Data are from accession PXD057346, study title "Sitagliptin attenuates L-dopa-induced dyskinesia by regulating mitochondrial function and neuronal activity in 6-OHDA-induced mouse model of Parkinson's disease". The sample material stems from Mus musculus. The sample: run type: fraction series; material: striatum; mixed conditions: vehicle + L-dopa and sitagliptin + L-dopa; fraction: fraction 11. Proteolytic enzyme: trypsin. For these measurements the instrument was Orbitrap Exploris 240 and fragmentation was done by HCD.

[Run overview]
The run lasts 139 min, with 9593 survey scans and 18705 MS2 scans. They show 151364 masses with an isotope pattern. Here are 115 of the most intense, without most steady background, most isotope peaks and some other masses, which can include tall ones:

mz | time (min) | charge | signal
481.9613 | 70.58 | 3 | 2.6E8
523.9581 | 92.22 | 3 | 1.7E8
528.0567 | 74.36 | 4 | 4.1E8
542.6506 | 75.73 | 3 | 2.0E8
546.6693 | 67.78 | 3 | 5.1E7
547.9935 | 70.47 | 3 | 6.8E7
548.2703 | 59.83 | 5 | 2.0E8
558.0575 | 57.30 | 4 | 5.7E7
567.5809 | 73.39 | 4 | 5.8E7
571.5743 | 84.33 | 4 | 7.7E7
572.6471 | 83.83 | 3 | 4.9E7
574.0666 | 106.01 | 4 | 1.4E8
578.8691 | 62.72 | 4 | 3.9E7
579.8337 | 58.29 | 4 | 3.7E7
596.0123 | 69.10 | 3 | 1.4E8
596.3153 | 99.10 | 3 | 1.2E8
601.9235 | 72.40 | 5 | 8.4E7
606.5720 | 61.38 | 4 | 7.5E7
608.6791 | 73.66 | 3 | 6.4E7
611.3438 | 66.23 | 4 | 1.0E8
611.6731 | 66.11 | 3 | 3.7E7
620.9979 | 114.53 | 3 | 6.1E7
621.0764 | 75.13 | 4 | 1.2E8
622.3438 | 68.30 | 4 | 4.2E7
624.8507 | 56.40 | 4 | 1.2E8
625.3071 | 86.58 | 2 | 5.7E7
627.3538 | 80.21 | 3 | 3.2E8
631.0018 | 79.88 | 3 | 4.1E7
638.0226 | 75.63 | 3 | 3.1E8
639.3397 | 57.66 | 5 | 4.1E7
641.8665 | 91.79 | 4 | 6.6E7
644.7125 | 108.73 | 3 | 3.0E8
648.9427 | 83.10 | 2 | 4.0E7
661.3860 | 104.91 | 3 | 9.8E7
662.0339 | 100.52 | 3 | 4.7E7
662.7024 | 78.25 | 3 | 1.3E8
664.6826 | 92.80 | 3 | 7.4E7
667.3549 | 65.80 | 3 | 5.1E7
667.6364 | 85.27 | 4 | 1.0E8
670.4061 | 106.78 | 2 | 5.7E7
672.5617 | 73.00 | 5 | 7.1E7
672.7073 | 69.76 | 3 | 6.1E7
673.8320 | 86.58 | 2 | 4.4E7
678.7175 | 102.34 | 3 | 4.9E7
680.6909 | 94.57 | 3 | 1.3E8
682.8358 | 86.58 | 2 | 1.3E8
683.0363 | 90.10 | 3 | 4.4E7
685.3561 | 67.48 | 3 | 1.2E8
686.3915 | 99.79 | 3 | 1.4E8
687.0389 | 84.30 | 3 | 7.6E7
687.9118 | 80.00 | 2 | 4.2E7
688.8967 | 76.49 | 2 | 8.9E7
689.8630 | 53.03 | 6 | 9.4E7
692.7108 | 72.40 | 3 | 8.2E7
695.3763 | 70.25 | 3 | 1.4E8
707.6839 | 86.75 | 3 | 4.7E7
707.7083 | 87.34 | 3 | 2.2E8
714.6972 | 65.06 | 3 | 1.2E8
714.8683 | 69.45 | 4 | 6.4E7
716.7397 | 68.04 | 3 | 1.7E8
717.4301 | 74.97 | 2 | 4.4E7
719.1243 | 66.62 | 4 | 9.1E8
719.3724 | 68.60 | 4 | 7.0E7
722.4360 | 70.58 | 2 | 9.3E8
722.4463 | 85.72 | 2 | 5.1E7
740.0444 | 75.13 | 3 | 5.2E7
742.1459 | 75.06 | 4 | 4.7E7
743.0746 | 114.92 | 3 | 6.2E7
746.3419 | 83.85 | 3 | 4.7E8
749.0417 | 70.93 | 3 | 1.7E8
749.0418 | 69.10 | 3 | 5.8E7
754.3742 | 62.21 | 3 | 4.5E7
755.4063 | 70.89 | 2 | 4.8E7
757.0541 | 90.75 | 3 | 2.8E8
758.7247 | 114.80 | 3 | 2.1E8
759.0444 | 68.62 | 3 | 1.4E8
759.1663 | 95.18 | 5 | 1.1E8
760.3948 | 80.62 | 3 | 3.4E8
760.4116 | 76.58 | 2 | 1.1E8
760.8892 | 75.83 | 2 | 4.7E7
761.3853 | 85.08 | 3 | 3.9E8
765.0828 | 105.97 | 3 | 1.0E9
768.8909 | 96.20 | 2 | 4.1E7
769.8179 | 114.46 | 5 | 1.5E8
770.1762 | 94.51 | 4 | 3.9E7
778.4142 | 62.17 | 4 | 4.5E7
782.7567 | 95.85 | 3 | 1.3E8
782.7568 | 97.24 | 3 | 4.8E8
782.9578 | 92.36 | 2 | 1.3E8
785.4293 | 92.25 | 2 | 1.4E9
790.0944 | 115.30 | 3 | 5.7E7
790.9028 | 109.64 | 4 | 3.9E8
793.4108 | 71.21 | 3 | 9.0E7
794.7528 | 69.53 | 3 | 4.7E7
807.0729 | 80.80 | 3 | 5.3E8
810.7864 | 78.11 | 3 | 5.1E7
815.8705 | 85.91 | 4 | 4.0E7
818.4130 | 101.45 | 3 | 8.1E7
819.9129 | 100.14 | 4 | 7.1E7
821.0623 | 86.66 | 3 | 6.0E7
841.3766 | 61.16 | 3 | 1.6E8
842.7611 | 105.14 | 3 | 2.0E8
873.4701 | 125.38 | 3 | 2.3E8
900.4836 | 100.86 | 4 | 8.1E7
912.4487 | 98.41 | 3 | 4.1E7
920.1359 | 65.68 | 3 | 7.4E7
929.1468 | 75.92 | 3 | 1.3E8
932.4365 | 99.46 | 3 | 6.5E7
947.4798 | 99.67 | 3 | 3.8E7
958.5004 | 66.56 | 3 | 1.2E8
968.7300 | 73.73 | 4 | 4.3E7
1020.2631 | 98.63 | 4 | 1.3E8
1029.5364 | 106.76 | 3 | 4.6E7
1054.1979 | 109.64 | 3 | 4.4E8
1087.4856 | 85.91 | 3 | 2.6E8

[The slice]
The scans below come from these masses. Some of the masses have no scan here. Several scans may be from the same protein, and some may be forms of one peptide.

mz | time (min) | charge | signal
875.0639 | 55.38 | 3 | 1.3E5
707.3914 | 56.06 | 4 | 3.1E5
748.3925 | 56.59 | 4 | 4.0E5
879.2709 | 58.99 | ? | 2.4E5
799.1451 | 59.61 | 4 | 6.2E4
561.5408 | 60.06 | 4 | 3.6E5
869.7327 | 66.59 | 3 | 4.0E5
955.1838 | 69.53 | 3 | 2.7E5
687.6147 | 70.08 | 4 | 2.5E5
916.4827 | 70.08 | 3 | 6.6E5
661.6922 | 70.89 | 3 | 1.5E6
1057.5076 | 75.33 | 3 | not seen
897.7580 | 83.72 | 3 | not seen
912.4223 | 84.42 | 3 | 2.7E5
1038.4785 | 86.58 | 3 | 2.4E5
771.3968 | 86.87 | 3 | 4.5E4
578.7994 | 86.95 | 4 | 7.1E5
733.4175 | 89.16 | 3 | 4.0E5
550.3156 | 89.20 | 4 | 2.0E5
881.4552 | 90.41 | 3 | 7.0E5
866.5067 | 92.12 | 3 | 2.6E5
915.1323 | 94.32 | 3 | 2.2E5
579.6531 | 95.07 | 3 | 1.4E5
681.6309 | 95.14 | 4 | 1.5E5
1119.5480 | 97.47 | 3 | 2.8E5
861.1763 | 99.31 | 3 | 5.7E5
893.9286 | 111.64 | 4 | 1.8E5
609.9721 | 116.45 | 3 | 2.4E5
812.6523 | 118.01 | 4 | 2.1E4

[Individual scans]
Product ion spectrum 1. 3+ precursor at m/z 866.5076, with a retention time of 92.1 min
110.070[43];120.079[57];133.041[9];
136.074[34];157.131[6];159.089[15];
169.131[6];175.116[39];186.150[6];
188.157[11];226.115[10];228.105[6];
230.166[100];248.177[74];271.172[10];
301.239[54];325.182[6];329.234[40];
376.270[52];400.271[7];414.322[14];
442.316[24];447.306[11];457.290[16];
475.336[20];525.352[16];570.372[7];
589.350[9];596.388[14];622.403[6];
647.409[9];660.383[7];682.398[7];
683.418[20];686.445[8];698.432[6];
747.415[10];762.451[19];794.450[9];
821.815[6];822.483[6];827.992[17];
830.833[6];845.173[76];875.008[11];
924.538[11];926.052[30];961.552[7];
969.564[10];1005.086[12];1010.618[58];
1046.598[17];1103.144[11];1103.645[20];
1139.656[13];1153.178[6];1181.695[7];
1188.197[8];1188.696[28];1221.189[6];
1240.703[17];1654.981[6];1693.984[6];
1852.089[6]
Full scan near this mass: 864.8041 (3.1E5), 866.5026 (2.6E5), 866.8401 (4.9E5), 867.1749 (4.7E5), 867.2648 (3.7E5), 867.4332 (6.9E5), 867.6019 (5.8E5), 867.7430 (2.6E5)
Fragment matches: 175.116 = y1 | 686.445 = y6 | 457.290 = y8^2+ | 1010.618 = y9 | 1139.656 = y10 | 1240.703 = y11 | 1654.981 = y13 | 827.992 = y13^2+ | 926.052 = y15^2+ | 969.564 = y16^2+ | 1005.086 = y17^2+ | 329.234 = b1 | 442.316 = b2 | 589.350 = b3 | 660.383 = b4 | 747.415 = b5 | 794.450 = b11^2+ | 271.172 = y2-NH3 | 525.352 = b3-CH4SO | 596.388 = b4-CH4SO | 683.418 = b5-CH4SO | 301.239 = a1 | 414.322 = a2 | 845.173 = p-CH4SO^3+ | 325.182 = internal PQV | 230.166 = whole tag
First choice: (tmt)-VLM(ox)ASPVGK(tmt)TEPQVLATLLR, probability 0.99

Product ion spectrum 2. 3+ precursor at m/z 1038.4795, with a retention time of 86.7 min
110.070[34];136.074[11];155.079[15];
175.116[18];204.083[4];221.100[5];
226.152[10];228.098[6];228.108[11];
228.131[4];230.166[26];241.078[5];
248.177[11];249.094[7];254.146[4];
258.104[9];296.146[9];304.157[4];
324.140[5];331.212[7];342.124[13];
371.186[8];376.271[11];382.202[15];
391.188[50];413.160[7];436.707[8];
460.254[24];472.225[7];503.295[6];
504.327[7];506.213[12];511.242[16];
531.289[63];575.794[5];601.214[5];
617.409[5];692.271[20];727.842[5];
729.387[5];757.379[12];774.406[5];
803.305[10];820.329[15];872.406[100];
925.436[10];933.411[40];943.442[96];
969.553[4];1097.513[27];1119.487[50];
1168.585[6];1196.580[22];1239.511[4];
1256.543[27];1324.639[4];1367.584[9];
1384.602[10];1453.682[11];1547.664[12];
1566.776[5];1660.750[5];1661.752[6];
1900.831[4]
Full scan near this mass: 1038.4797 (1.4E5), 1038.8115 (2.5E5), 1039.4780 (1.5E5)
Fragment matches: 175.116 = y1 | 304.157 = y2 | 391.188 = y3 | 506.213 = y4 | 692.271 = y6 | 820.329 = y7 | 933.411 = y8 | 1119.487 = y9 | 1256.543 = y10 | 1384.602 = y11 | 1547.664 = y12 | 1660.750 = y13 | 331.212 = b1 | 460.254 = b2 | 531.289 = b3 | 757.379 = b5 | 872.406 = b6 | 943.442 = b7 | 1097.513 = b9 | 1196.580 = b10 | 1324.639 = b11 | 1453.682 = b12 | 803.305 = y7-NH3 | 1239.511 = y10-NH3 | 1367.584 = y11-NH3 | 1900.831 = y15-NH3 | 925.436 = b7-H2O | 503.295 = a3 | 729.387 = a5 | 1168.585 = a10 | 155.079 = internal PG | 228.131 = internal VQ | 254.146 = internal PGV | 258.104 = internal QE | 296.146 = internal HW-CO | 324.140 = internal HW | 342.124 = internal PED | 371.186 = internal QEL | 382.202 = internal PGVQ | 413.160 = internal APED | 511.242 = internal PGVQE | 110.070 = H immonium | 136.074 = Y immonium | 230.166 = whole tag | 1661.752 = y13 iso1
First choice: (tmt)-TEAPEDAPGVQELYQHWLQGEDSER, probability 0.99

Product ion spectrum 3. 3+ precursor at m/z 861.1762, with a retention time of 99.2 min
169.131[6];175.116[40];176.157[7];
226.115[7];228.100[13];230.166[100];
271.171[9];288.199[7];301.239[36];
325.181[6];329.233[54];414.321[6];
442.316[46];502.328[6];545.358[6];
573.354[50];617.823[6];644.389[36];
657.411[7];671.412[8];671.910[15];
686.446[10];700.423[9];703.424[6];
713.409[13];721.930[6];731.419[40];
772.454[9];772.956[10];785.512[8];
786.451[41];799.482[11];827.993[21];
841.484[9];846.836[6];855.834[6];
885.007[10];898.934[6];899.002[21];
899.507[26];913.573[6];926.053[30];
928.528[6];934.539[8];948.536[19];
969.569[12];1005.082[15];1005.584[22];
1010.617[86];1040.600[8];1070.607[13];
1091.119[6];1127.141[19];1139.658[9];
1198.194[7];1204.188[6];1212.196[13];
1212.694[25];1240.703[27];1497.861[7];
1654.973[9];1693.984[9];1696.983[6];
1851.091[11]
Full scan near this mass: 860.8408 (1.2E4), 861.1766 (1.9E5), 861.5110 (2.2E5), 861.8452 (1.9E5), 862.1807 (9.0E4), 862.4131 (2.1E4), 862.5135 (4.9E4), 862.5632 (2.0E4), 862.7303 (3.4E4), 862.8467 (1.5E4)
Relative to scan 1, this peptide measures about 15.99 Da lighter. Recurring here: that scan's y6, y9, y10, y11, y13, y13^2+, y15^2+ and y16^2+. Moved by the same mass, divided by the ion's charge: that scan's b3 to 573.354, b4 to 644.389, b5 to 731.419, b11^2+ to 786.451.
Fragment matches: 175.116 = y1 | 288.199 = y2 | 502.328 = y4 | 686.446 = y6 | 785.512 = y7 | 913.573 = y8 | 1010.617 = y9 | 1139.658 = y10 | 1240.703 = y11 | 799.482 = y12^2+ | 1654.973 = y13 | 827.993 = y13^2+ | 1851.091 = y15 | 926.053 = y15^2+ | 969.569 = y16^2+ | 1070.607 = y18^2+ | 1127.141 = y19^2+ | 329.233 = b1 | 442.316 = b2 | 573.354 = b3 | 644.389 = b4 | 731.419 = b5 | 671.412 = b9^2+ | 721.930 = b10^2+ | 786.451 = b11^2+ | 899.002 = b13^2+ | 948.536 = b14^2+ | 1005.082 = b15^2+ | 1040.600 = b16^2+ | 1091.119 = b17^2+ | 271.171 = y2-NH3 | 713.409 = b5-H2O | 301.239 = a1 | 414.321 = a2 | 545.358 = a3 | 703.424 = a5 | 226.115 = internal PQ | 325.181 = internal PQV | 841.484 = internal PVGK(tmt)TE | 230.166 = whole tag | 899.507 = b13^2+ iso1 | 1005.584 = b15^2+ iso1
First choice: (tmt)-VLMASPVGK(tmt)TEPQVLATLLR, probability 0.99

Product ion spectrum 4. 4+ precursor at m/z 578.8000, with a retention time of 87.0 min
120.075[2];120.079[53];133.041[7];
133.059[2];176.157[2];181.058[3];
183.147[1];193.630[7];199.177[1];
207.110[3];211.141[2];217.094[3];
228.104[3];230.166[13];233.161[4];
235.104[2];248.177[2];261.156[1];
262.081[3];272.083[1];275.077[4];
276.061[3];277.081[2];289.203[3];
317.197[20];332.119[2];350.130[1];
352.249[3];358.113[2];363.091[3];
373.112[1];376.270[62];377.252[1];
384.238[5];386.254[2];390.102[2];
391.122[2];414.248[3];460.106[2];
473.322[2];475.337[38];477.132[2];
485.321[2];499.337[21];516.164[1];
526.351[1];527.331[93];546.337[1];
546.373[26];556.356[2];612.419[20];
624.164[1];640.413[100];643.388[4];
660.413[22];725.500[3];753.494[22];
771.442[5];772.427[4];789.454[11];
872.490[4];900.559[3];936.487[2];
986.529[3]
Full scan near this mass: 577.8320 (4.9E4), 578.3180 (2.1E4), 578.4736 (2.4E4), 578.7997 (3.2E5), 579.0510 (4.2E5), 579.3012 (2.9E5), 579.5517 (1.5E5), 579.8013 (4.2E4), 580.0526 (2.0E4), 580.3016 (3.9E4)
Fragment matches: 376.270 = y1 | 475.337 = y2 | 546.373 = y3 | 660.413 = y4 | 789.454 = y5 | 936.487 = y6 | 317.197 = b1 | 414.248 = b2 | 527.331 = b3 | 640.413 = b4 | 753.494 = b5 | 900.559 = b6 | 643.388 = y4-NH3 | 771.442 = y5-H2O | 772.427 = y5-NH3 | 872.490 = y6-CH4SO | 986.529 = y7-CH4SO | 289.203 = a1 | 386.254 = a2 | 499.337 = a3 | 612.419 = a4 | 725.500 = a5 | 183.147 = internal PL-CO | 207.110 = internal FS-CO | 211.141 = internal PL | 217.094 = internal FS-H2O | 233.161 = internal IF-CO | 235.104 = internal FS | 261.156 = internal IF | 262.081 = internal NM(ox) | 275.077 = internal C(cam)N | 276.061 = internal DC(cam) | 277.081 = internal M(ox)E | 332.119 = internal FSD-H2O | 350.130 = internal FSD | 363.091 = internal SDC(cam) | 373.112 = internal NM(ox)E-H2O | 390.102 = internal DC(cam)N | 391.122 = internal NM(ox)E | 477.132 = internal SDC(cam)N | 120.079 = F immonium | 133.041 = C(cam) immonium | 230.166 = whole tag
First choice: (tmt)-SPLIIFSDC(cam)NM(ox)ENAVK(tmt), probability 0.99

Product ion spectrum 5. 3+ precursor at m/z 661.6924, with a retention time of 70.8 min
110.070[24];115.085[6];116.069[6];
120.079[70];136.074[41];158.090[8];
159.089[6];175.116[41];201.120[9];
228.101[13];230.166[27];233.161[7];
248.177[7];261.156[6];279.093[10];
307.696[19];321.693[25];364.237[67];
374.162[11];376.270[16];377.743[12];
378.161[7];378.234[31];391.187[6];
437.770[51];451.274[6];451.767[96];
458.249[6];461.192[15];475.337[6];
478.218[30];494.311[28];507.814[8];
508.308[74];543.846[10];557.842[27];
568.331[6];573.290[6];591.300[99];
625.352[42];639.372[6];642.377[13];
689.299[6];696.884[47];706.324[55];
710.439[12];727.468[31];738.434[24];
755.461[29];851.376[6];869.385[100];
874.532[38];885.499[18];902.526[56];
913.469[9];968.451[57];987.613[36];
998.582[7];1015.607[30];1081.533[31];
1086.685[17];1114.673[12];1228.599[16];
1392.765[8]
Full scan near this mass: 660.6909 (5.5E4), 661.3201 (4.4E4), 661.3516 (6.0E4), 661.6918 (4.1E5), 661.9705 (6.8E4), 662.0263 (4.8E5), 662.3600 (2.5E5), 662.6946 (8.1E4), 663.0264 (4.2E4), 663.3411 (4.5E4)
Fragment matches: 175.116 = y1 | 391.187 = y3 | 478.218 = y4 | 591.300 = y5 | 706.324 = y6 | 869.385 = y7 | 968.451 = y8 | 1081.533 = y9 | 1228.599 = y10 | 642.377 = b4 | 321.693 = b4^2+ | 755.461 = b5 | 378.234 = b5^2+ | 902.526 = b6 | 451.767 = b6^2+ | 1015.607 = b7 | 508.308 = b7^2+ | 1114.673 = b8 | 557.842 = b8^2+ | 639.372 = b9^2+ | 1392.765 = b10 | 696.884 = b10^2+ | 158.090 = y1-NH3 | 374.162 = y3-NH3 | 461.192 = y4-NH3 | 573.290 = y5-H2O | 689.299 = y6-NH3 | 851.376 = y7-H2O | 568.331 = b3-NH3 | 625.352 = b4-NH3 | 738.434 = b5-NH3 | 885.499 = b6-NH3 | 998.582 = b7-NH3 | 727.468 = a5 | 874.532 = a6 | 987.613 = a7 | 1086.685 = a8 | 201.120 = internal IS | 233.161 = internal IF-CO | 261.156 = internal IF | 279.093 = internal YD | 378.161 = internal VYD | 120.079 = F immonium | 136.074 = Y immonium | 230.166 = whole tag
First choice: (tmt)-RAQGIFLVYDISSER, probability 0.99

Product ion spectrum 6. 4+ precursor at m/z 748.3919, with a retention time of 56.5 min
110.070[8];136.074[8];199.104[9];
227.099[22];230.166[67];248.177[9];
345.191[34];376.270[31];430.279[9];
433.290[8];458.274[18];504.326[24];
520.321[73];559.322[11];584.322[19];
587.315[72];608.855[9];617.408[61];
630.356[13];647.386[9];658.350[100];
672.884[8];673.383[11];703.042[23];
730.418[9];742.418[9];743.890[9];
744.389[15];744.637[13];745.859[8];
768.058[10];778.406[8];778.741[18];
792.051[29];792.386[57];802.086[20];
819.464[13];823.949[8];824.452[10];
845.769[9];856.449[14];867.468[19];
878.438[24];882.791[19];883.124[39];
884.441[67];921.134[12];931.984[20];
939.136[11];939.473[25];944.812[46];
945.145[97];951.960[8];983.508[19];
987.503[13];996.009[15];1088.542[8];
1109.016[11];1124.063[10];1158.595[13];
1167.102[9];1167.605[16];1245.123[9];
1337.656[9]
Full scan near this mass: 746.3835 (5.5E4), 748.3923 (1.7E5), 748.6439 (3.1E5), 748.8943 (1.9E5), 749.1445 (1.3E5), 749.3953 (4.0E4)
Fragment matches: 376.270 = y1 | 504.326 = y2 | 617.408 = y3 | 819.464 = y5 | 608.855 = y8^2+ | 672.884 = y9^2+ | 584.322 = y12^3+ | 703.042 = y15^3+ | 1167.102 = y17^2+ | 778.406 = y17^3+ | 802.086 = y18^3+ | 882.791 = y20^3+ | 345.191 = b1 | 458.274 = b2 | 587.315 = b3 | 658.350 = b4 | 884.441 = b6 | 983.508 = b7 | 951.960 = b14^2+ | 792.051 = b18^3+ | 742.418 = y10-NH3^2+ | 823.949 = y11-NH3^2+ | 867.468 = y12-NH3^2+ | 931.984 = y13-NH3^2+ | 996.009 = y14-NH3^2+ | 1158.595 = y17-NH3^2+ | 430.279 = a2 | 559.322 = a3 | 630.356 = a4 | 856.449 = a6 | 743.890 = p-H2O^4+ | 199.104 = internal PE-CO | 227.099 = internal PE | 136.074 = Y immonium | 230.166 = whole tag | 673.383 = y9^2+ iso1 | 778.741 = y17^3+ iso1 | 792.386 = b18^3+ iso1 | 824.452 = y11-NH3^2+ iso1 | 883.124 = y20^3+ iso1 | 1167.605 = y17^2+ iso1
First choice: (tmt)-DLEAPEVQESYRQQLRSDIQK(tmt), probability 0.99

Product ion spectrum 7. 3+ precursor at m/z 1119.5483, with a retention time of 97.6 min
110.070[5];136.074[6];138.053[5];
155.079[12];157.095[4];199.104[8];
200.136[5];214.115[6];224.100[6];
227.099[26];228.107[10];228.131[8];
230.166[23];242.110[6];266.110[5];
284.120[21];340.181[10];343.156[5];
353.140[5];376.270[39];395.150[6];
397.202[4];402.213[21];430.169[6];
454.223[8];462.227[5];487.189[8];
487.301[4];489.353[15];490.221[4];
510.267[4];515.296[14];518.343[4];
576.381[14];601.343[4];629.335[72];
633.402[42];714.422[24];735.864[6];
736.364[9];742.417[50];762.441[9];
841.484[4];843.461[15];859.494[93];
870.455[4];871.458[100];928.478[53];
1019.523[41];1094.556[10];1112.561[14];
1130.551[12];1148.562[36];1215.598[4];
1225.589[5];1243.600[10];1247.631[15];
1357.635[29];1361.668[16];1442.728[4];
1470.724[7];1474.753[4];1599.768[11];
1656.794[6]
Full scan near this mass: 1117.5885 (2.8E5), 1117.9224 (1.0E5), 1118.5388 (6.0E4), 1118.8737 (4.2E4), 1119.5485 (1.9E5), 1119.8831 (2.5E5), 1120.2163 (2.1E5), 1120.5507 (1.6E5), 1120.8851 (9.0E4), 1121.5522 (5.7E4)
Fragment matches: 376.270 = y1 | 489.353 = y2 | 576.381 = y3 | 633.402 = y4 | 762.441 = y5 | 859.494 = y6 | 1019.523 = y7 | 510.267 = y7^2+ | 1148.562 = y8 | 1247.631 = y9 | 1361.668 = y10 | 1474.753 = y11 | 402.213 = b2 | 515.296 = b3 | 629.335 = b4 | 742.417 = b5 | 871.458 = b6 | 928.478 = b7 | 1112.561 = b9 | 1243.600 = b10 | 1357.635 = b11 | 1470.724 = b12 | 1599.768 = b13 | 1656.794 = b14 | 841.484 = y6-H2O | 1130.551 = y8-H2O | 1094.556 = b9-H2O | 1225.589 = b10-H2O | 487.301 = a3 | 601.343 = a4 | 714.422 = a5 | 843.461 = a6 | 1215.598 = a10 | 1442.728 = a12 | 155.079 = internal GP | 199.104 = internal PE-CO | 200.136 = internal IN-CO | 214.115 = internal NV | 224.100 = internal GPS-H2O | 227.099 = internal PE | 228.131 = internal IN | 242.110 = internal GPS | 266.110 = internal EGP-H2O | 284.120 = internal EGP | 340.181 = internal PEL | 343.156 = internal DIN | 397.202 = internal IEGP | 430.169 = internal PSMN | 454.223 = internal PELN | 230.166 = whole tag
First choice: (tmt)-GDINIEGPSMNIEGPELNVEC(cam)PEGSLK(tmt), probability 0.99

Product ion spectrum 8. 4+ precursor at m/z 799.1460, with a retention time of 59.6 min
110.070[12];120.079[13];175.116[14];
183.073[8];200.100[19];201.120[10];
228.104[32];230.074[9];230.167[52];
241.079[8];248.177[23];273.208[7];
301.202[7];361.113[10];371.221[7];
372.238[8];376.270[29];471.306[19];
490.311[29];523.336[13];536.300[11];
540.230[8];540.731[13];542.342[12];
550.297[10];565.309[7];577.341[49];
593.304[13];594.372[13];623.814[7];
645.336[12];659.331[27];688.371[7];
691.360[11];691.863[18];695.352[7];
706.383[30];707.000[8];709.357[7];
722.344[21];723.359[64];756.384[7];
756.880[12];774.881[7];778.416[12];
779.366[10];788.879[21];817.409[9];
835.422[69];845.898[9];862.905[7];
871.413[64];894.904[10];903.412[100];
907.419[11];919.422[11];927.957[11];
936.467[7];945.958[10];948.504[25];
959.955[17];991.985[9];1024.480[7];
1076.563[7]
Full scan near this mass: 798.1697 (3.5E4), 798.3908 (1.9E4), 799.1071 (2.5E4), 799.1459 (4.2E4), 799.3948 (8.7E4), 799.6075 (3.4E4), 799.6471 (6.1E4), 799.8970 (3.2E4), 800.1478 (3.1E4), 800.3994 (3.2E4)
Fragment matches: 376.270 = y1 | 490.311 = y2 | 577.341 = y3 | 706.383 = y4 | 835.422 = y5 | 948.504 = y6 | 1076.563 = y7 | 301.202 = b1 | 372.238 = b2 | 471.306 = b3 | 542.342 = b4 | 550.297 = b9^2+ | 623.814 = b10^2+ | 659.331 = b11^2+ | 723.359 = b12^2+ | 788.879 = b13^2+ | 845.898 = b14^2+ | 903.412 = b15^2+ | 959.955 = b16^2+ | 688.371 = y4-H2O | 817.409 = y5-H2O | 894.904 = b15-NH3^2+ | 273.208 = a1 | 200.100 = internal AQ | 230.074 = internal ND | 361.113 = internal MND | 230.167 = whole tag
First choice: (tmt)-AAVAQASRDM(ox)AQMNDLQAQIEESNK(tmt), probability 0.99

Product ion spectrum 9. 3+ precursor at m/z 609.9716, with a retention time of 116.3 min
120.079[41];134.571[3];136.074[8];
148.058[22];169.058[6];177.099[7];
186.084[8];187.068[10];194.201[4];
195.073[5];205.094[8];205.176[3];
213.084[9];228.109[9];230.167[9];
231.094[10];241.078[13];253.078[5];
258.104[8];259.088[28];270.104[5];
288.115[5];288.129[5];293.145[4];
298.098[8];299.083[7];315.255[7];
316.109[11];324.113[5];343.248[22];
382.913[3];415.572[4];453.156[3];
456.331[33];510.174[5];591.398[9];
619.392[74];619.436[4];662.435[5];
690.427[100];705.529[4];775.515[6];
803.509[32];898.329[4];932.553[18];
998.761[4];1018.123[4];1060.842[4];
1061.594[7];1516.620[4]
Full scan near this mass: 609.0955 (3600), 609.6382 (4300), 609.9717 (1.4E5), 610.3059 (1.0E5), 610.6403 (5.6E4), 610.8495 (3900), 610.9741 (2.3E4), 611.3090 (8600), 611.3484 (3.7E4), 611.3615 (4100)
Fragment matches: 148.058 = y1 | 343.248 = b1 | 456.331 = b2 | 619.392 = b3 | 690.427 = b4 | 803.509 = b5 | 932.553 = b6 | 1061.594 = b7 | 258.104 = y2-H2O | 259.088 = y2-NH3 | 316.109 = y3-NH3 | 315.255 = a1 | 591.398 = a3 | 662.435 = a4 | 775.515 = a5 | 169.058 = internal EG-H2O | 177.099 = internal GF-CO | 186.084 = internal GQ | 187.068 = internal EG | 205.094 = internal GF | 213.084 = internal ET-H2O | 231.094 = internal ET | 270.104 = internal TEG-H2O | 288.115 = internal TEG | 120.079 = F immonium | 136.074 = Y immonium | 230.167 = whole tag
First choice: (tmt)-LLYAIEETEGFGQE, probability 0.99

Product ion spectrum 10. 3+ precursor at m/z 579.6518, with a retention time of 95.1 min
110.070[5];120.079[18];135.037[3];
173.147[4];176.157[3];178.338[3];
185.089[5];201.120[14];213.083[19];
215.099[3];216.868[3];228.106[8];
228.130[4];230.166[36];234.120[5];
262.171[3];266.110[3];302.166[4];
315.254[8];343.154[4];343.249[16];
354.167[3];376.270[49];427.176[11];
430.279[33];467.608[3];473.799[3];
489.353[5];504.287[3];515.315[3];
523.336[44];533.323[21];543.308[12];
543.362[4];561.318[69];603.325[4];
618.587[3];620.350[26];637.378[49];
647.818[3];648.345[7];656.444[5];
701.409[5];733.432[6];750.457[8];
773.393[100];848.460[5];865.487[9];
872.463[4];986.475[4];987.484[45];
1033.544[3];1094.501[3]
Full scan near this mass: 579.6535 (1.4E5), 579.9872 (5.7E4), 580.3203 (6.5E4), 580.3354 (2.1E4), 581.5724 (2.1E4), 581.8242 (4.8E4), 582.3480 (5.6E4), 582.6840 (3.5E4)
Fragment matches: 376.270 = y1 | 523.336 = y2 | 262.171 = y2^2+ | 637.378 = y3 | 750.457 = y4 | 865.487 = y5 | 343.249 = b1 | 430.279 = b2 | 561.318 = b3 | 773.393 = b5 | 872.463 = b6 | 987.484 = b7 | 620.350 = y3-NH3 | 733.432 = y4-NH3 | 848.460 = y5-NH3 | 543.308 = b3-H2O | 315.254 = a1 | 533.323 = a3 | 185.089 = internal PD-CO | 213.083 = internal PD | 215.099 = internal DV | 228.130 = internal LN | 343.154 = internal DLN | 427.176 = internal PDVD | 120.079 = F immonium | 230.166 = whole tag
First choice: (tmt)-ISMPDVDLNFK(tmt), probability 0.99

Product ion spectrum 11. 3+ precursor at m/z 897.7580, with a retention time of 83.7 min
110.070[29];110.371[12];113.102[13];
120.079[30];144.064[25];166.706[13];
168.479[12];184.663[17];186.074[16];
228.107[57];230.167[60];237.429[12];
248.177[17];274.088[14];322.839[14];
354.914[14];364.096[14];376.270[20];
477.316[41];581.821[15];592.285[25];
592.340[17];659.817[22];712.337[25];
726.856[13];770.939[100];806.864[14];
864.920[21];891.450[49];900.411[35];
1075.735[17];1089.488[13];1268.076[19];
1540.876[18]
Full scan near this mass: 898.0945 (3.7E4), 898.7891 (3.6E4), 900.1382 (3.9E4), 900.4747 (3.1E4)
Fragment matches: none made
First choice: not identified

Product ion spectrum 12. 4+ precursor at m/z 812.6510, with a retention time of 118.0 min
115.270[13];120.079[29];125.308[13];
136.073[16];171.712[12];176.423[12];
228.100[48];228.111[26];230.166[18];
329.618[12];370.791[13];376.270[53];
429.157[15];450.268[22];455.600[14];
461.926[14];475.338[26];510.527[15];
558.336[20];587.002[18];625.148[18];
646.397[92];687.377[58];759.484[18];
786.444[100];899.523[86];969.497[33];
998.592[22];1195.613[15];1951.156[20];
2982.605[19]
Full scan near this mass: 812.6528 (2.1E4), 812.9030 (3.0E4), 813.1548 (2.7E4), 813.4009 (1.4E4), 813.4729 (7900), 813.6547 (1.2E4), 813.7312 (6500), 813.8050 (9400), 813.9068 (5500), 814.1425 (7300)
Fragment matches: 376.270 = y1 | 475.338 = y2 | 646.397 = y4 | 759.484 = y5 | 1195.613 = y8 | 558.336 = b3 | 687.377 = b4 | 786.444 = b5 | 899.523 = b6 | 998.592 = b7 | 120.079 = F immonium | 136.073 = Y immonium | 230.166 = whole tag
First choice: (tmt)-SIQEVLVEMTDGGVDYSFEC(cam)IGNVK(tmt), probability 0.90

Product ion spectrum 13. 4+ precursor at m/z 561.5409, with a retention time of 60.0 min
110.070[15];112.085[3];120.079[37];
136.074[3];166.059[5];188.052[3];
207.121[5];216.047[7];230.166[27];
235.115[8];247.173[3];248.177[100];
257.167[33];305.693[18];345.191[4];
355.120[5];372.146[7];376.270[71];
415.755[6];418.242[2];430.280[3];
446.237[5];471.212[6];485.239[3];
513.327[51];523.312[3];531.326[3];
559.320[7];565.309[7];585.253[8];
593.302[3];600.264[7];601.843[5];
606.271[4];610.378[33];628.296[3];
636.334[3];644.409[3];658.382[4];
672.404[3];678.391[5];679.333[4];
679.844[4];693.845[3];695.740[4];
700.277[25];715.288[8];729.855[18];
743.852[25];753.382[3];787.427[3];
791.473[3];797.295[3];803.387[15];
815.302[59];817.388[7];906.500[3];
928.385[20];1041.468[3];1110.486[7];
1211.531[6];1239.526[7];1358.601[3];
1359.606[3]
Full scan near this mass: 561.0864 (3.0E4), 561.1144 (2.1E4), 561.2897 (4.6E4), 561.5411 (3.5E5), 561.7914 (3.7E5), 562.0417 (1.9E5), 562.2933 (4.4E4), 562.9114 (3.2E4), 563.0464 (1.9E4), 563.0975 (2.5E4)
Fragment matches: none made
First choice: not identified

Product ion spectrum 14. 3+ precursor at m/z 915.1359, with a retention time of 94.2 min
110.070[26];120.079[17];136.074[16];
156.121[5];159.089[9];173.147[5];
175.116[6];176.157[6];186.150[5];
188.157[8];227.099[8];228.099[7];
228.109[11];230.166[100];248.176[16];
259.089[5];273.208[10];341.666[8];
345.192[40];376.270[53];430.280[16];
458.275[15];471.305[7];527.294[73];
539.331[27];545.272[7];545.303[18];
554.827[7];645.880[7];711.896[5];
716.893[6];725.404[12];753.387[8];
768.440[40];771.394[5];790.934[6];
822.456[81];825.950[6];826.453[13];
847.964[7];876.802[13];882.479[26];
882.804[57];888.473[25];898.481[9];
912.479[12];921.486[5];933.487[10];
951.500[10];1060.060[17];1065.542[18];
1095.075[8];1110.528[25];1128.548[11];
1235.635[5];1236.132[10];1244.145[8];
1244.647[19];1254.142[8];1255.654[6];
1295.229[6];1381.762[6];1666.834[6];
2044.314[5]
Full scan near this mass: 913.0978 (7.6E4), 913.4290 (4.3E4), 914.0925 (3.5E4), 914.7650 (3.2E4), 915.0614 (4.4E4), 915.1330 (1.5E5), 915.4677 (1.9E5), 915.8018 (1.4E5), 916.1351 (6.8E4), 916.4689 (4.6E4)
Fragment matches: none made
First choice: unassigned

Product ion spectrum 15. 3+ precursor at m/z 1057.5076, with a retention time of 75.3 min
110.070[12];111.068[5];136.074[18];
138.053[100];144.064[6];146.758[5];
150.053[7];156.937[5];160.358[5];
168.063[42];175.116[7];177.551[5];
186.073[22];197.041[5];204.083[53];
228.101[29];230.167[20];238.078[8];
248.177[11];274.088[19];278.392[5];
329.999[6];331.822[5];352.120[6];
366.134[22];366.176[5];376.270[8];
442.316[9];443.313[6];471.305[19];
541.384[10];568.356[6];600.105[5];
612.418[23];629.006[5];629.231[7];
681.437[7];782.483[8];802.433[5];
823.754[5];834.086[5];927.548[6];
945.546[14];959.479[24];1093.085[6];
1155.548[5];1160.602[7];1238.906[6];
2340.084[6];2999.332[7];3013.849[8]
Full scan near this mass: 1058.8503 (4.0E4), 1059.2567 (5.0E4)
Fragment matches: 175.116 = y1 | 959.479 = y9 | 471.305 = b2 | 568.356 = b3 | 681.437 = b4 | 782.483 = b5 | 945.546 = b6 | 443.313 = a2 | 110.070 = H immonium | 136.074 = Y immonium | 230.167 = whole tag
First choice: (tmt)-QLPITYPSAEEDVASHEDPVPSAMTTR, probability 0.90

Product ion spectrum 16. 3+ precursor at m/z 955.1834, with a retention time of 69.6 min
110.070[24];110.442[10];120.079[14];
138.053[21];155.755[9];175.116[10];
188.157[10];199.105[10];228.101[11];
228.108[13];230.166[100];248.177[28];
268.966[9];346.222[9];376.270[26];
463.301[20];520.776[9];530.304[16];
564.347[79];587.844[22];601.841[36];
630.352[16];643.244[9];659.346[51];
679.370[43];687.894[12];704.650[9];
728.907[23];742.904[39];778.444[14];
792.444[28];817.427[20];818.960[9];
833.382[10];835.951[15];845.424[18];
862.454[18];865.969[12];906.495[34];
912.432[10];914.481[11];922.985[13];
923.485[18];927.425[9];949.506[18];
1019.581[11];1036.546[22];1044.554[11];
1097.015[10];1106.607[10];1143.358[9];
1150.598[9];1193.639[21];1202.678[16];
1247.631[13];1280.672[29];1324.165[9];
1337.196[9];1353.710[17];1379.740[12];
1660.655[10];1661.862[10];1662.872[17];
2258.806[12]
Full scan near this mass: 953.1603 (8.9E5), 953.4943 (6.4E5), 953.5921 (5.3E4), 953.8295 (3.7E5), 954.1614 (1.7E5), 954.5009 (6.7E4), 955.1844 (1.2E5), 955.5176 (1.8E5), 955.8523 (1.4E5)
Fragment matches: 376.270 = y1 | 463.301 = y2 | 564.347 = y3 | 679.370 = y4 | 906.495 = y6 | 1019.581 = y7 | 1106.607 = y8 | 1193.639 = y9 | 1280.672 = y10 | 1379.740 = y11 | 1661.862 = y14 | 530.304 = b4 | 659.346 = b5 | 845.424 = b6 | 1202.678 = b7 | 601.841 = b7^2+ | 630.352 = b8^2+ | 742.904 = b10^2+ | 792.444 = b11^2+ | 835.951 = b12^2+ | 922.985 = b14^2+ | 1036.546 = b16^2+ | 1150.598 = b18^2+ | 914.481 = b14-NH3^2+ | 346.222 = a2 | 817.427 = a6 | 949.506 = p-NH3^3+ | 230.166 = whole tag | 923.485 = b14^2+ iso1 | 1662.872 = y14 iso1
First choice: (tmt)-GSGVEWK(tmt)GPQVSSSLNLDTSK(tmt), probability 0.99

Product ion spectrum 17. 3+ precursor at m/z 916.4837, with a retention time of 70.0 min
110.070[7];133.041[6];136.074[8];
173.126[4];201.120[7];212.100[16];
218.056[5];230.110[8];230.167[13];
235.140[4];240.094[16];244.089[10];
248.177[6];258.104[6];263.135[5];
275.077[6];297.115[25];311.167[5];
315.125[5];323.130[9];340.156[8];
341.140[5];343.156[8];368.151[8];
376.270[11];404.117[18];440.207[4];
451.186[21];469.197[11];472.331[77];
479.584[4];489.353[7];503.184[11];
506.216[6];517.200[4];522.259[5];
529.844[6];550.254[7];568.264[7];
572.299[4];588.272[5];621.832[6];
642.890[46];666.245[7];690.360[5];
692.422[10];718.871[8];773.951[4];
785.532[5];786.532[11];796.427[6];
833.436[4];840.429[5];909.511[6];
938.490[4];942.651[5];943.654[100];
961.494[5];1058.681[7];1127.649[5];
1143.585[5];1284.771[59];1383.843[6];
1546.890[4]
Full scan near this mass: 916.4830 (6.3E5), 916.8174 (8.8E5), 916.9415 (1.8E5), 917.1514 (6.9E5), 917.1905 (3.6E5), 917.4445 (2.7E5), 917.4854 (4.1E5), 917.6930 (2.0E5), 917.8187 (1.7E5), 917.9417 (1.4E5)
Fragment matches: 376.270 = y1 | 489.353 = y2 | 943.654 = y4 | 472.331 = y4^2+ | 1058.681 = y5 | 529.844 = y5^2+ | 1284.771 = y7 | 642.890 = y7^2+ | 1383.843 = y8 | 692.422 = y8^2+ | 1546.890 = y9 | 773.951 = y9^2+ | 258.104 = b2 | 315.125 = b3 | 240.094 = b2-H2O | 297.115 = b3-H2O | 368.151 = b4-H2O | 469.197 = b5-H2O | 568.264 = b6-H2O | 230.110 = a2 | 173.126 = internal TV-CO | 201.120 = internal TV | 218.056 = internal C(cam)G | 235.140 = internal VY-CO | 244.089 = internal GGE | 263.135 = internal VY | 275.077 = internal C(cam)GG | 343.156 = internal GGEV | 404.117 = internal C(cam)GGE | 796.427 = internal PEDPK(tmt) | 909.511 = internal PEDPK(tmt)L | 133.041 = C(cam) immonium | 136.074 = Y immonium | 230.167 = whole tag
First choice: EQGATVLC(cam)GGEVYVPEDPK(tmt)LK(tmt), probability 0.90

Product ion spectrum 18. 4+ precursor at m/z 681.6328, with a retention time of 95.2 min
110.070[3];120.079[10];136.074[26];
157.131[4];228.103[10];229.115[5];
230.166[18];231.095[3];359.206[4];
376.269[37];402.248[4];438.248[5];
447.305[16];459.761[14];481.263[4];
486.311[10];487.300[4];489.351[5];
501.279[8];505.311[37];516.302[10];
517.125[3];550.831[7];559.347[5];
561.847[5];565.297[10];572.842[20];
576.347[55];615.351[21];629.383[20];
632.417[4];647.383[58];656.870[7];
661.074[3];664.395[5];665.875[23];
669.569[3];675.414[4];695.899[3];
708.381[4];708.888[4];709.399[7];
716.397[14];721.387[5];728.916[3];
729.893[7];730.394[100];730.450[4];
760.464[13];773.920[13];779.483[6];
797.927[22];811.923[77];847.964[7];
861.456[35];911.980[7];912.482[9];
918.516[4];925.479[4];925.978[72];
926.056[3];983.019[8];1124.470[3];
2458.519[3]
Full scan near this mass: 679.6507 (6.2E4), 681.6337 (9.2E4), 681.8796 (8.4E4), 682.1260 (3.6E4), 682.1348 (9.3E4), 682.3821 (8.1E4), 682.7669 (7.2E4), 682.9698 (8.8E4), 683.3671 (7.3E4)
Fragment matches: 376.269 = y1 | 505.311 = y2 | 576.347 = y3 | 647.383 = y4 | 760.464 = y5 | 359.206 = b1 | 501.279 = b3 | 486.311 = b5^2+ | 550.831 = b6^2+ | 615.351 = b7^2+ | 665.875 = b8^2+ | 730.394 = b9^2+ | 811.923 = b10^2+ | 861.456 = b11^2+ | 925.978 = b12^2+ | 487.300 = y2-H2O | 656.870 = b8-H2O^2+ | 721.387 = b9-H2O^2+ | 402.248 = a2 | 229.115 = internal VE | 231.095 = internal ET | 136.074 = Y immonium | 230.166 = whole tag
First choice: (tmt)-EAAIK(tmt)EETEYVELLAAEK(tmt), probability 0.99

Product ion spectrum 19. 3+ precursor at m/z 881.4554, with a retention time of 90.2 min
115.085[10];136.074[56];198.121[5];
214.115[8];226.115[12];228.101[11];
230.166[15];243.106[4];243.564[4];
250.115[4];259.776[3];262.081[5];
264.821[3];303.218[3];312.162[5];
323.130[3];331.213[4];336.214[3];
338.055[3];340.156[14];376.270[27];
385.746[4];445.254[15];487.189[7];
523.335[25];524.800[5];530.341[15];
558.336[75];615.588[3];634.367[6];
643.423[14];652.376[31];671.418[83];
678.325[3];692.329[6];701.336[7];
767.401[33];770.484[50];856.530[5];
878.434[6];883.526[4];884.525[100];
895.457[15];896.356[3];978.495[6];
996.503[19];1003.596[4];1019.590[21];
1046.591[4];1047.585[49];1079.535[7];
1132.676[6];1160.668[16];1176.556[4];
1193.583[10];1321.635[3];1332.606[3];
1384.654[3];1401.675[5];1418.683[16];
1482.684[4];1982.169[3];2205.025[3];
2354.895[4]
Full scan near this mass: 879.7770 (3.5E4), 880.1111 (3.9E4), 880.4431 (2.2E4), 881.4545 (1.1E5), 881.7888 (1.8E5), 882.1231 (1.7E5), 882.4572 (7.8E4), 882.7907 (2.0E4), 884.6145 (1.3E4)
Fragment matches: 376.270 = y1 | 523.335 = y2 | 652.376 = y3 | 767.401 = y4 | 895.457 = y5 | 996.503 = y6 | 1482.684 = y10 | 331.213 = b1 | 445.254 = b2 | 558.336 = b3 | 671.418 = b4 | 770.484 = b5 | 884.525 = b6 | 1047.585 = b7 | 1160.668 = b8 | 634.367 = y3-H2O | 878.434 = y5-NH3 | 978.495 = y6-H2O | 1079.535 = y7-CH4SO | 1193.583 = y8-CH4SO | 1321.635 = y9-CH4SO | 1418.683 = y10-CH4SO | 303.218 = a1 | 530.341 = a3 | 643.423 = a4 | 856.530 = a6 | 1019.590 = a7 | 1132.676 = a8 | 198.121 = internal PQ-CO | 214.115 = internal VN | 226.115 = internal PQ | 243.106 = internal QN | 262.081 = internal NM(ox) | 340.156 = internal PQN | 487.189 = internal PQNM(ox) | 136.074 = Y immonium | 230.166 = whole tag
First choice: (tmt)-TNLIVNYLPQNM(ox)TQDEFK(tmt), probability 0.99

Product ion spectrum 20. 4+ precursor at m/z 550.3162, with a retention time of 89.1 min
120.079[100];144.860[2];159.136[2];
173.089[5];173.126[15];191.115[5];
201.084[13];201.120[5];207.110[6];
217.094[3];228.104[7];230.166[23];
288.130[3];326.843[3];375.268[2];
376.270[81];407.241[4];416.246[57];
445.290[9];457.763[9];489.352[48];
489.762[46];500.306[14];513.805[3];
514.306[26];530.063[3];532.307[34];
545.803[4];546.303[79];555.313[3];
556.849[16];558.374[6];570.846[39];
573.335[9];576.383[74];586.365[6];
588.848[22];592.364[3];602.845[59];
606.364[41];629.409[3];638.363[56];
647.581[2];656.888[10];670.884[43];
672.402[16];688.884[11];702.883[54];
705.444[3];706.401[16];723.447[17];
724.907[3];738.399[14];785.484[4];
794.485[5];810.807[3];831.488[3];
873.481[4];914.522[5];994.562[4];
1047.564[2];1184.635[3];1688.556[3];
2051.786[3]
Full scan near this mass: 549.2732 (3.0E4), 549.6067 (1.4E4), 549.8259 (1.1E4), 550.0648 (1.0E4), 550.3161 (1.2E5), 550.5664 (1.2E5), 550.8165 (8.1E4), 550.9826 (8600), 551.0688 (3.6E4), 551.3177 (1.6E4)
Fragment matches: 376.270 = y1 | 489.352 = y2 | 576.383 = y3 | 723.447 = y4 | 794.485 = y5 | 994.562 = y7 | 831.488 = b3 | 416.246 = b3^2+ | 489.762 = b4^2+ | 546.303 = b5^2+ | 602.845 = b6^2+ | 638.363 = b7^2+ | 702.883 = b8^2+ | 738.399 = b9^2+ | 558.374 = y3-H2O | 705.444 = y4-H2O | 407.241 = b3-H2O^2+ | 914.522 = b4-CH4SO | 173.089 = internal AE-CO | 173.126 = internal SL-CO | 201.084 = internal AE | 201.120 = internal SL | 120.079 = F immonium | 230.166 = whole tag
First choice: (tmt)-EK(tmt)DM(ox)LLAEAFSLK(tmt), probability 0.99

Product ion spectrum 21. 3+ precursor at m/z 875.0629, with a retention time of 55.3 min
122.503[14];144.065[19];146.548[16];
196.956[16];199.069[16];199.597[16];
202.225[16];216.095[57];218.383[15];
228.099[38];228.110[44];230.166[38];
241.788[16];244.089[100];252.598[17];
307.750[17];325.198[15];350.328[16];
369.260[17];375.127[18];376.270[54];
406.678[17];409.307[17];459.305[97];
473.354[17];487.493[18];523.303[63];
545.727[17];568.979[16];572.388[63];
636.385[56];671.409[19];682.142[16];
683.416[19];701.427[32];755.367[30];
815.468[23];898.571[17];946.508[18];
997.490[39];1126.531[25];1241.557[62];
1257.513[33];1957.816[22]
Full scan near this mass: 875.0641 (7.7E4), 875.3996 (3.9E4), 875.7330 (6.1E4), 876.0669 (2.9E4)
Fragment matches: 376.270 = y1 | 523.303 = y2 | 636.385 = y3 | 244.089 = b2 | 755.367 = b6 | 997.490 = b8 | 1126.531 = b9 | 1241.557 = b10 | 459.305 = y2-CH4SO | 572.388 = y3-CH4SO | 701.427 = y4-CH4SO | 815.468 = y5-CH4SO | 946.508 = y6-CH4SO | 216.095 = a2 | 375.127 = internal MNE | 230.166 = whole tag
First choice: NEIQNRLEEDQEDMNELM(ox)K(tmt), probability 0.90

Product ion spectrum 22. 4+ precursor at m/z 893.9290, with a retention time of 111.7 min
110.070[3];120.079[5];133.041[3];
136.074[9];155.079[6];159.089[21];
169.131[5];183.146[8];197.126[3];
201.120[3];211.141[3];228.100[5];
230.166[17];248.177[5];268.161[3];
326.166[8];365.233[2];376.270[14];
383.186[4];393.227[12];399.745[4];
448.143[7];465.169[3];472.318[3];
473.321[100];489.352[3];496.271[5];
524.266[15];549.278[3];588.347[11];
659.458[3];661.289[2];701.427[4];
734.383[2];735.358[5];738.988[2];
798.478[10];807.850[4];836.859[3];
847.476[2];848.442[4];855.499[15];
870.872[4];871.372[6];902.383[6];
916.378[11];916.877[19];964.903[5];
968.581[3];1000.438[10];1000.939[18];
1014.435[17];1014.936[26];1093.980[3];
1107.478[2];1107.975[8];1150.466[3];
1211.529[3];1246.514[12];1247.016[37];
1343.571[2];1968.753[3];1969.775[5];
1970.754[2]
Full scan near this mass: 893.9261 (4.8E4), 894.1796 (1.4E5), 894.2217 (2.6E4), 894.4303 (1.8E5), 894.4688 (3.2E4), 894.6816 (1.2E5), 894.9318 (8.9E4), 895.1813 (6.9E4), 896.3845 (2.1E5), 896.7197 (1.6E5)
Fragment matches: 376.270 = y1 | 473.321 = y2 | 588.347 = y3 | 701.427 = y4 | 798.478 = y5 | 399.745 = y5^2+ | 855.499 = y6 | 968.581 = y7 | 393.227 = b1 | 524.266 = b2 | 735.358 = b5 | 848.442 = b6 | 1343.571 = b10 | 807.850 = b12^2+ | 916.378 = b14^2+ | 964.903 = b15^2+ | 1014.435 = b16^2+ | 1107.478 = b17^2+ | 1246.514 = b19^2+ | 365.233 = a1 | 496.271 = a2 | 155.079 = internal PG | 169.131 = internal PV-CO | 183.146 = internal PL-CO | 197.126 = internal PV | 211.141 = internal PL | 268.161 = internal IGP | 326.166 = internal PLD | 383.186 = internal GPLD | 465.169 = internal WYD | 661.289 = internal PVWYD | 133.041 = C(cam) immonium | 136.074 = Y immonium | 159.089 = W immonium | 230.166 = whole tag | 916.877 = b14^2+ iso1 | 1014.936 = b16^2+ iso1
First choice: (tmt)-YMPGGLC(cam)GYDRDGC(cam)PVWYDIIGPLDPK(tmt), probability 0.99

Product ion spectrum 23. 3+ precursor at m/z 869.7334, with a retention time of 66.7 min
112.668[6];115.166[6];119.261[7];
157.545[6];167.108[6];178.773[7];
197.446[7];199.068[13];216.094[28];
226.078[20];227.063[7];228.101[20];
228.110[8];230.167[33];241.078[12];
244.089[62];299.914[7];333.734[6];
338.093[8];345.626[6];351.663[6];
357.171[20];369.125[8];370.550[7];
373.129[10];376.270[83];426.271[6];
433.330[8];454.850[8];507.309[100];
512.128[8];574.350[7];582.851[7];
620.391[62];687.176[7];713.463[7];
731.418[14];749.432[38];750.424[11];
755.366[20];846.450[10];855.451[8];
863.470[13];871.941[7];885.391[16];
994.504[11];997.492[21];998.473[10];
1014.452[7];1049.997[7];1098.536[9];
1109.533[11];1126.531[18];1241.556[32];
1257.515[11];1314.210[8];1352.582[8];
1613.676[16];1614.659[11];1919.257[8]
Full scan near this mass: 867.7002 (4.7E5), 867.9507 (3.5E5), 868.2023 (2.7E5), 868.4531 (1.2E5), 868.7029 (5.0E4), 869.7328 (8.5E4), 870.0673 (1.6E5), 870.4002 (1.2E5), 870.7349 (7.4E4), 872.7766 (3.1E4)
Compared with scan 21, the neutral mass is about 15.99 Da lighter. Recurring here: that scan's b2, b6, b8, b9, b10 and y1. Moved by the same mass: scan 21's y2 to 507.309, y3 to 620.391.
Fragment matches: 376.270 = y1 | 507.309 = y2 | 620.391 = y3 | 749.432 = y4 | 863.470 = y5 | 994.504 = y6 | 1109.533 = y7 | 244.089 = b2 | 357.171 = b3 | 755.366 = b6 | 997.492 = b8 | 1126.531 = b9 | 1241.556 = b10 | 1613.676 = b13 | 731.418 = y4-H2O | 846.450 = y5-NH3 | 226.078 = b2-H2O | 227.063 = b2-NH3 | 1352.582 = b11-NH3 | 216.094 = a2 | 1098.536 = a9 | 373.129 = internal EDQ | 230.167 = whole tag
First choice: NEIQNRLEEDQEDMNELMK(tmt), probability 0.99

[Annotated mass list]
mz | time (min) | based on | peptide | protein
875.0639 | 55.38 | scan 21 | NEIQNRLEEDQEDMNELM(ox)K(tmt) | Myo18a
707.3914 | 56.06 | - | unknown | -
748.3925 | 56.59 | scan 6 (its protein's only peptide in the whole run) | (tmt)-DLEAPEVQESYRQQLRSDIQK(tmt) | Bag6 (rests on one peptide)
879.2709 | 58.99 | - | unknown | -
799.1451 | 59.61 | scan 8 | (tmt)-AAVAQASRDM(ox)AQMNDLQAQIEESNK(tmt) | Myo18a
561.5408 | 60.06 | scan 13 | unknown | -
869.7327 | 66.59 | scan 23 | NEIQNRLEEDQEDMNELMK(tmt) | Myo18a
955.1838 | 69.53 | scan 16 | (tmt)-GSGVEWK(tmt)GPQVSSSLNLDTSK(tmt) | Ahnak
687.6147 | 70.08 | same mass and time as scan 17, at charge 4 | EQGATVLC(cam)GGEVYVPEDPK(tmt)LK(tmt) | Aldh9a1
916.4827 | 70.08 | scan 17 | EQGATVLC(cam)GGEVYVPEDPK(tmt)LK(tmt) | Aldh9a1
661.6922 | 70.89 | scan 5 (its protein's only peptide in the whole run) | (tmt)-RAQGIFLVYDISSER | Rab15 (rests on one peptide)
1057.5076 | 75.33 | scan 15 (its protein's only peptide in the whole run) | (tmt)-QLPITYPSAEEDVASHEDPVPSAMTTR | Phc3 (rests on one peptide)
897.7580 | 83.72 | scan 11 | unknown | -
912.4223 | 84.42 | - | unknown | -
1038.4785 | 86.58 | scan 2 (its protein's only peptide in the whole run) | (tmt)-TEAPEDAPGVQELYQHWLQGEDSER | Ciao3 (rests on one peptide)
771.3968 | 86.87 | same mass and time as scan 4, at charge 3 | (tmt)-SPLIIFSDC(cam)NM(ox)ENAVK(tmt) | Aldh9a1
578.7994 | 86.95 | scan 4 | (tmt)-SPLIIFSDC(cam)NM(ox)ENAVK(tmt) | Aldh9a1
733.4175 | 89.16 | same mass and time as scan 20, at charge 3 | (tmt)-EK(tmt)DM(ox)LLAEAFSLK(tmt) | Myo18a
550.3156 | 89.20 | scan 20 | (tmt)-EK(tmt)DM(ox)LLAEAFSLK(tmt) | Myo18a
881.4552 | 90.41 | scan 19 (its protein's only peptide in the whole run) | (tmt)-TNLIVNYLPQNM(ox)TQDEFK(tmt) | Elavl3 (rests on one peptide)
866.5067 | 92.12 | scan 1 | (tmt)-VLM(ox)ASPVGK(tmt)TEPQVLATLLR | Ipo4
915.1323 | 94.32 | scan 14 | unknown | -
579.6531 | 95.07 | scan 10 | (tmt)-ISMPDVDLNFK(tmt) | Ahnak
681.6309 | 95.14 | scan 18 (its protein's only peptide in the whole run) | (tmt)-EAAIK(tmt)EETEYVELLAAEK(tmt) | Tmco3 (rests on one peptide)
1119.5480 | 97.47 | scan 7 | (tmt)-GDINIEGPSMNIEGPELNVEC(cam)PEGSLK(tmt) | Ahnak
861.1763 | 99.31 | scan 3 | (tmt)-VLMASPVGK(tmt)TEPQVLATLLR | Ipo4
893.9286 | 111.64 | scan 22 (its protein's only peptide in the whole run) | (tmt)-YMPGGLC(cam)GYDRDGC(cam)PVWYDIIGPLDPK(tmt) | Sec14l3 (rests on one peptide)
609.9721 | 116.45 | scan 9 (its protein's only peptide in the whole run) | (tmt)-LLYAIEETEGFGQE | Wwp2 (rests on one peptide)
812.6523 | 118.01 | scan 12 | (tmt)-SIQEVLVEMTDGGVDYSFEC(cam)IGNVK(tmt) | Adh5

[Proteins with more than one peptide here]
- Scans 4 and 17: 2 peptides of 4-trimethylaminobutyraldehyde dehydrogenase (Aldh9a1, Q9JLJ2). These scans cover residues 259-274 and 348-368 of its 494 residues.
- Scans 7, 10 and 16: 3 peptides of AHNAK nucleoprotein (Ahnak, E9Q616). These scans cover residues 1893-1903, 3229-3255 and 5365-5385 of its 5656 residues.
- Scans 8, 20, 21 and 23: 3 peptides of Unconventional myosin-XVIIIa (Myo18a, Q9JMH9). These scans cover residues 1483-1495, 1738-1756 and 1760-1784 of its 2050 residues.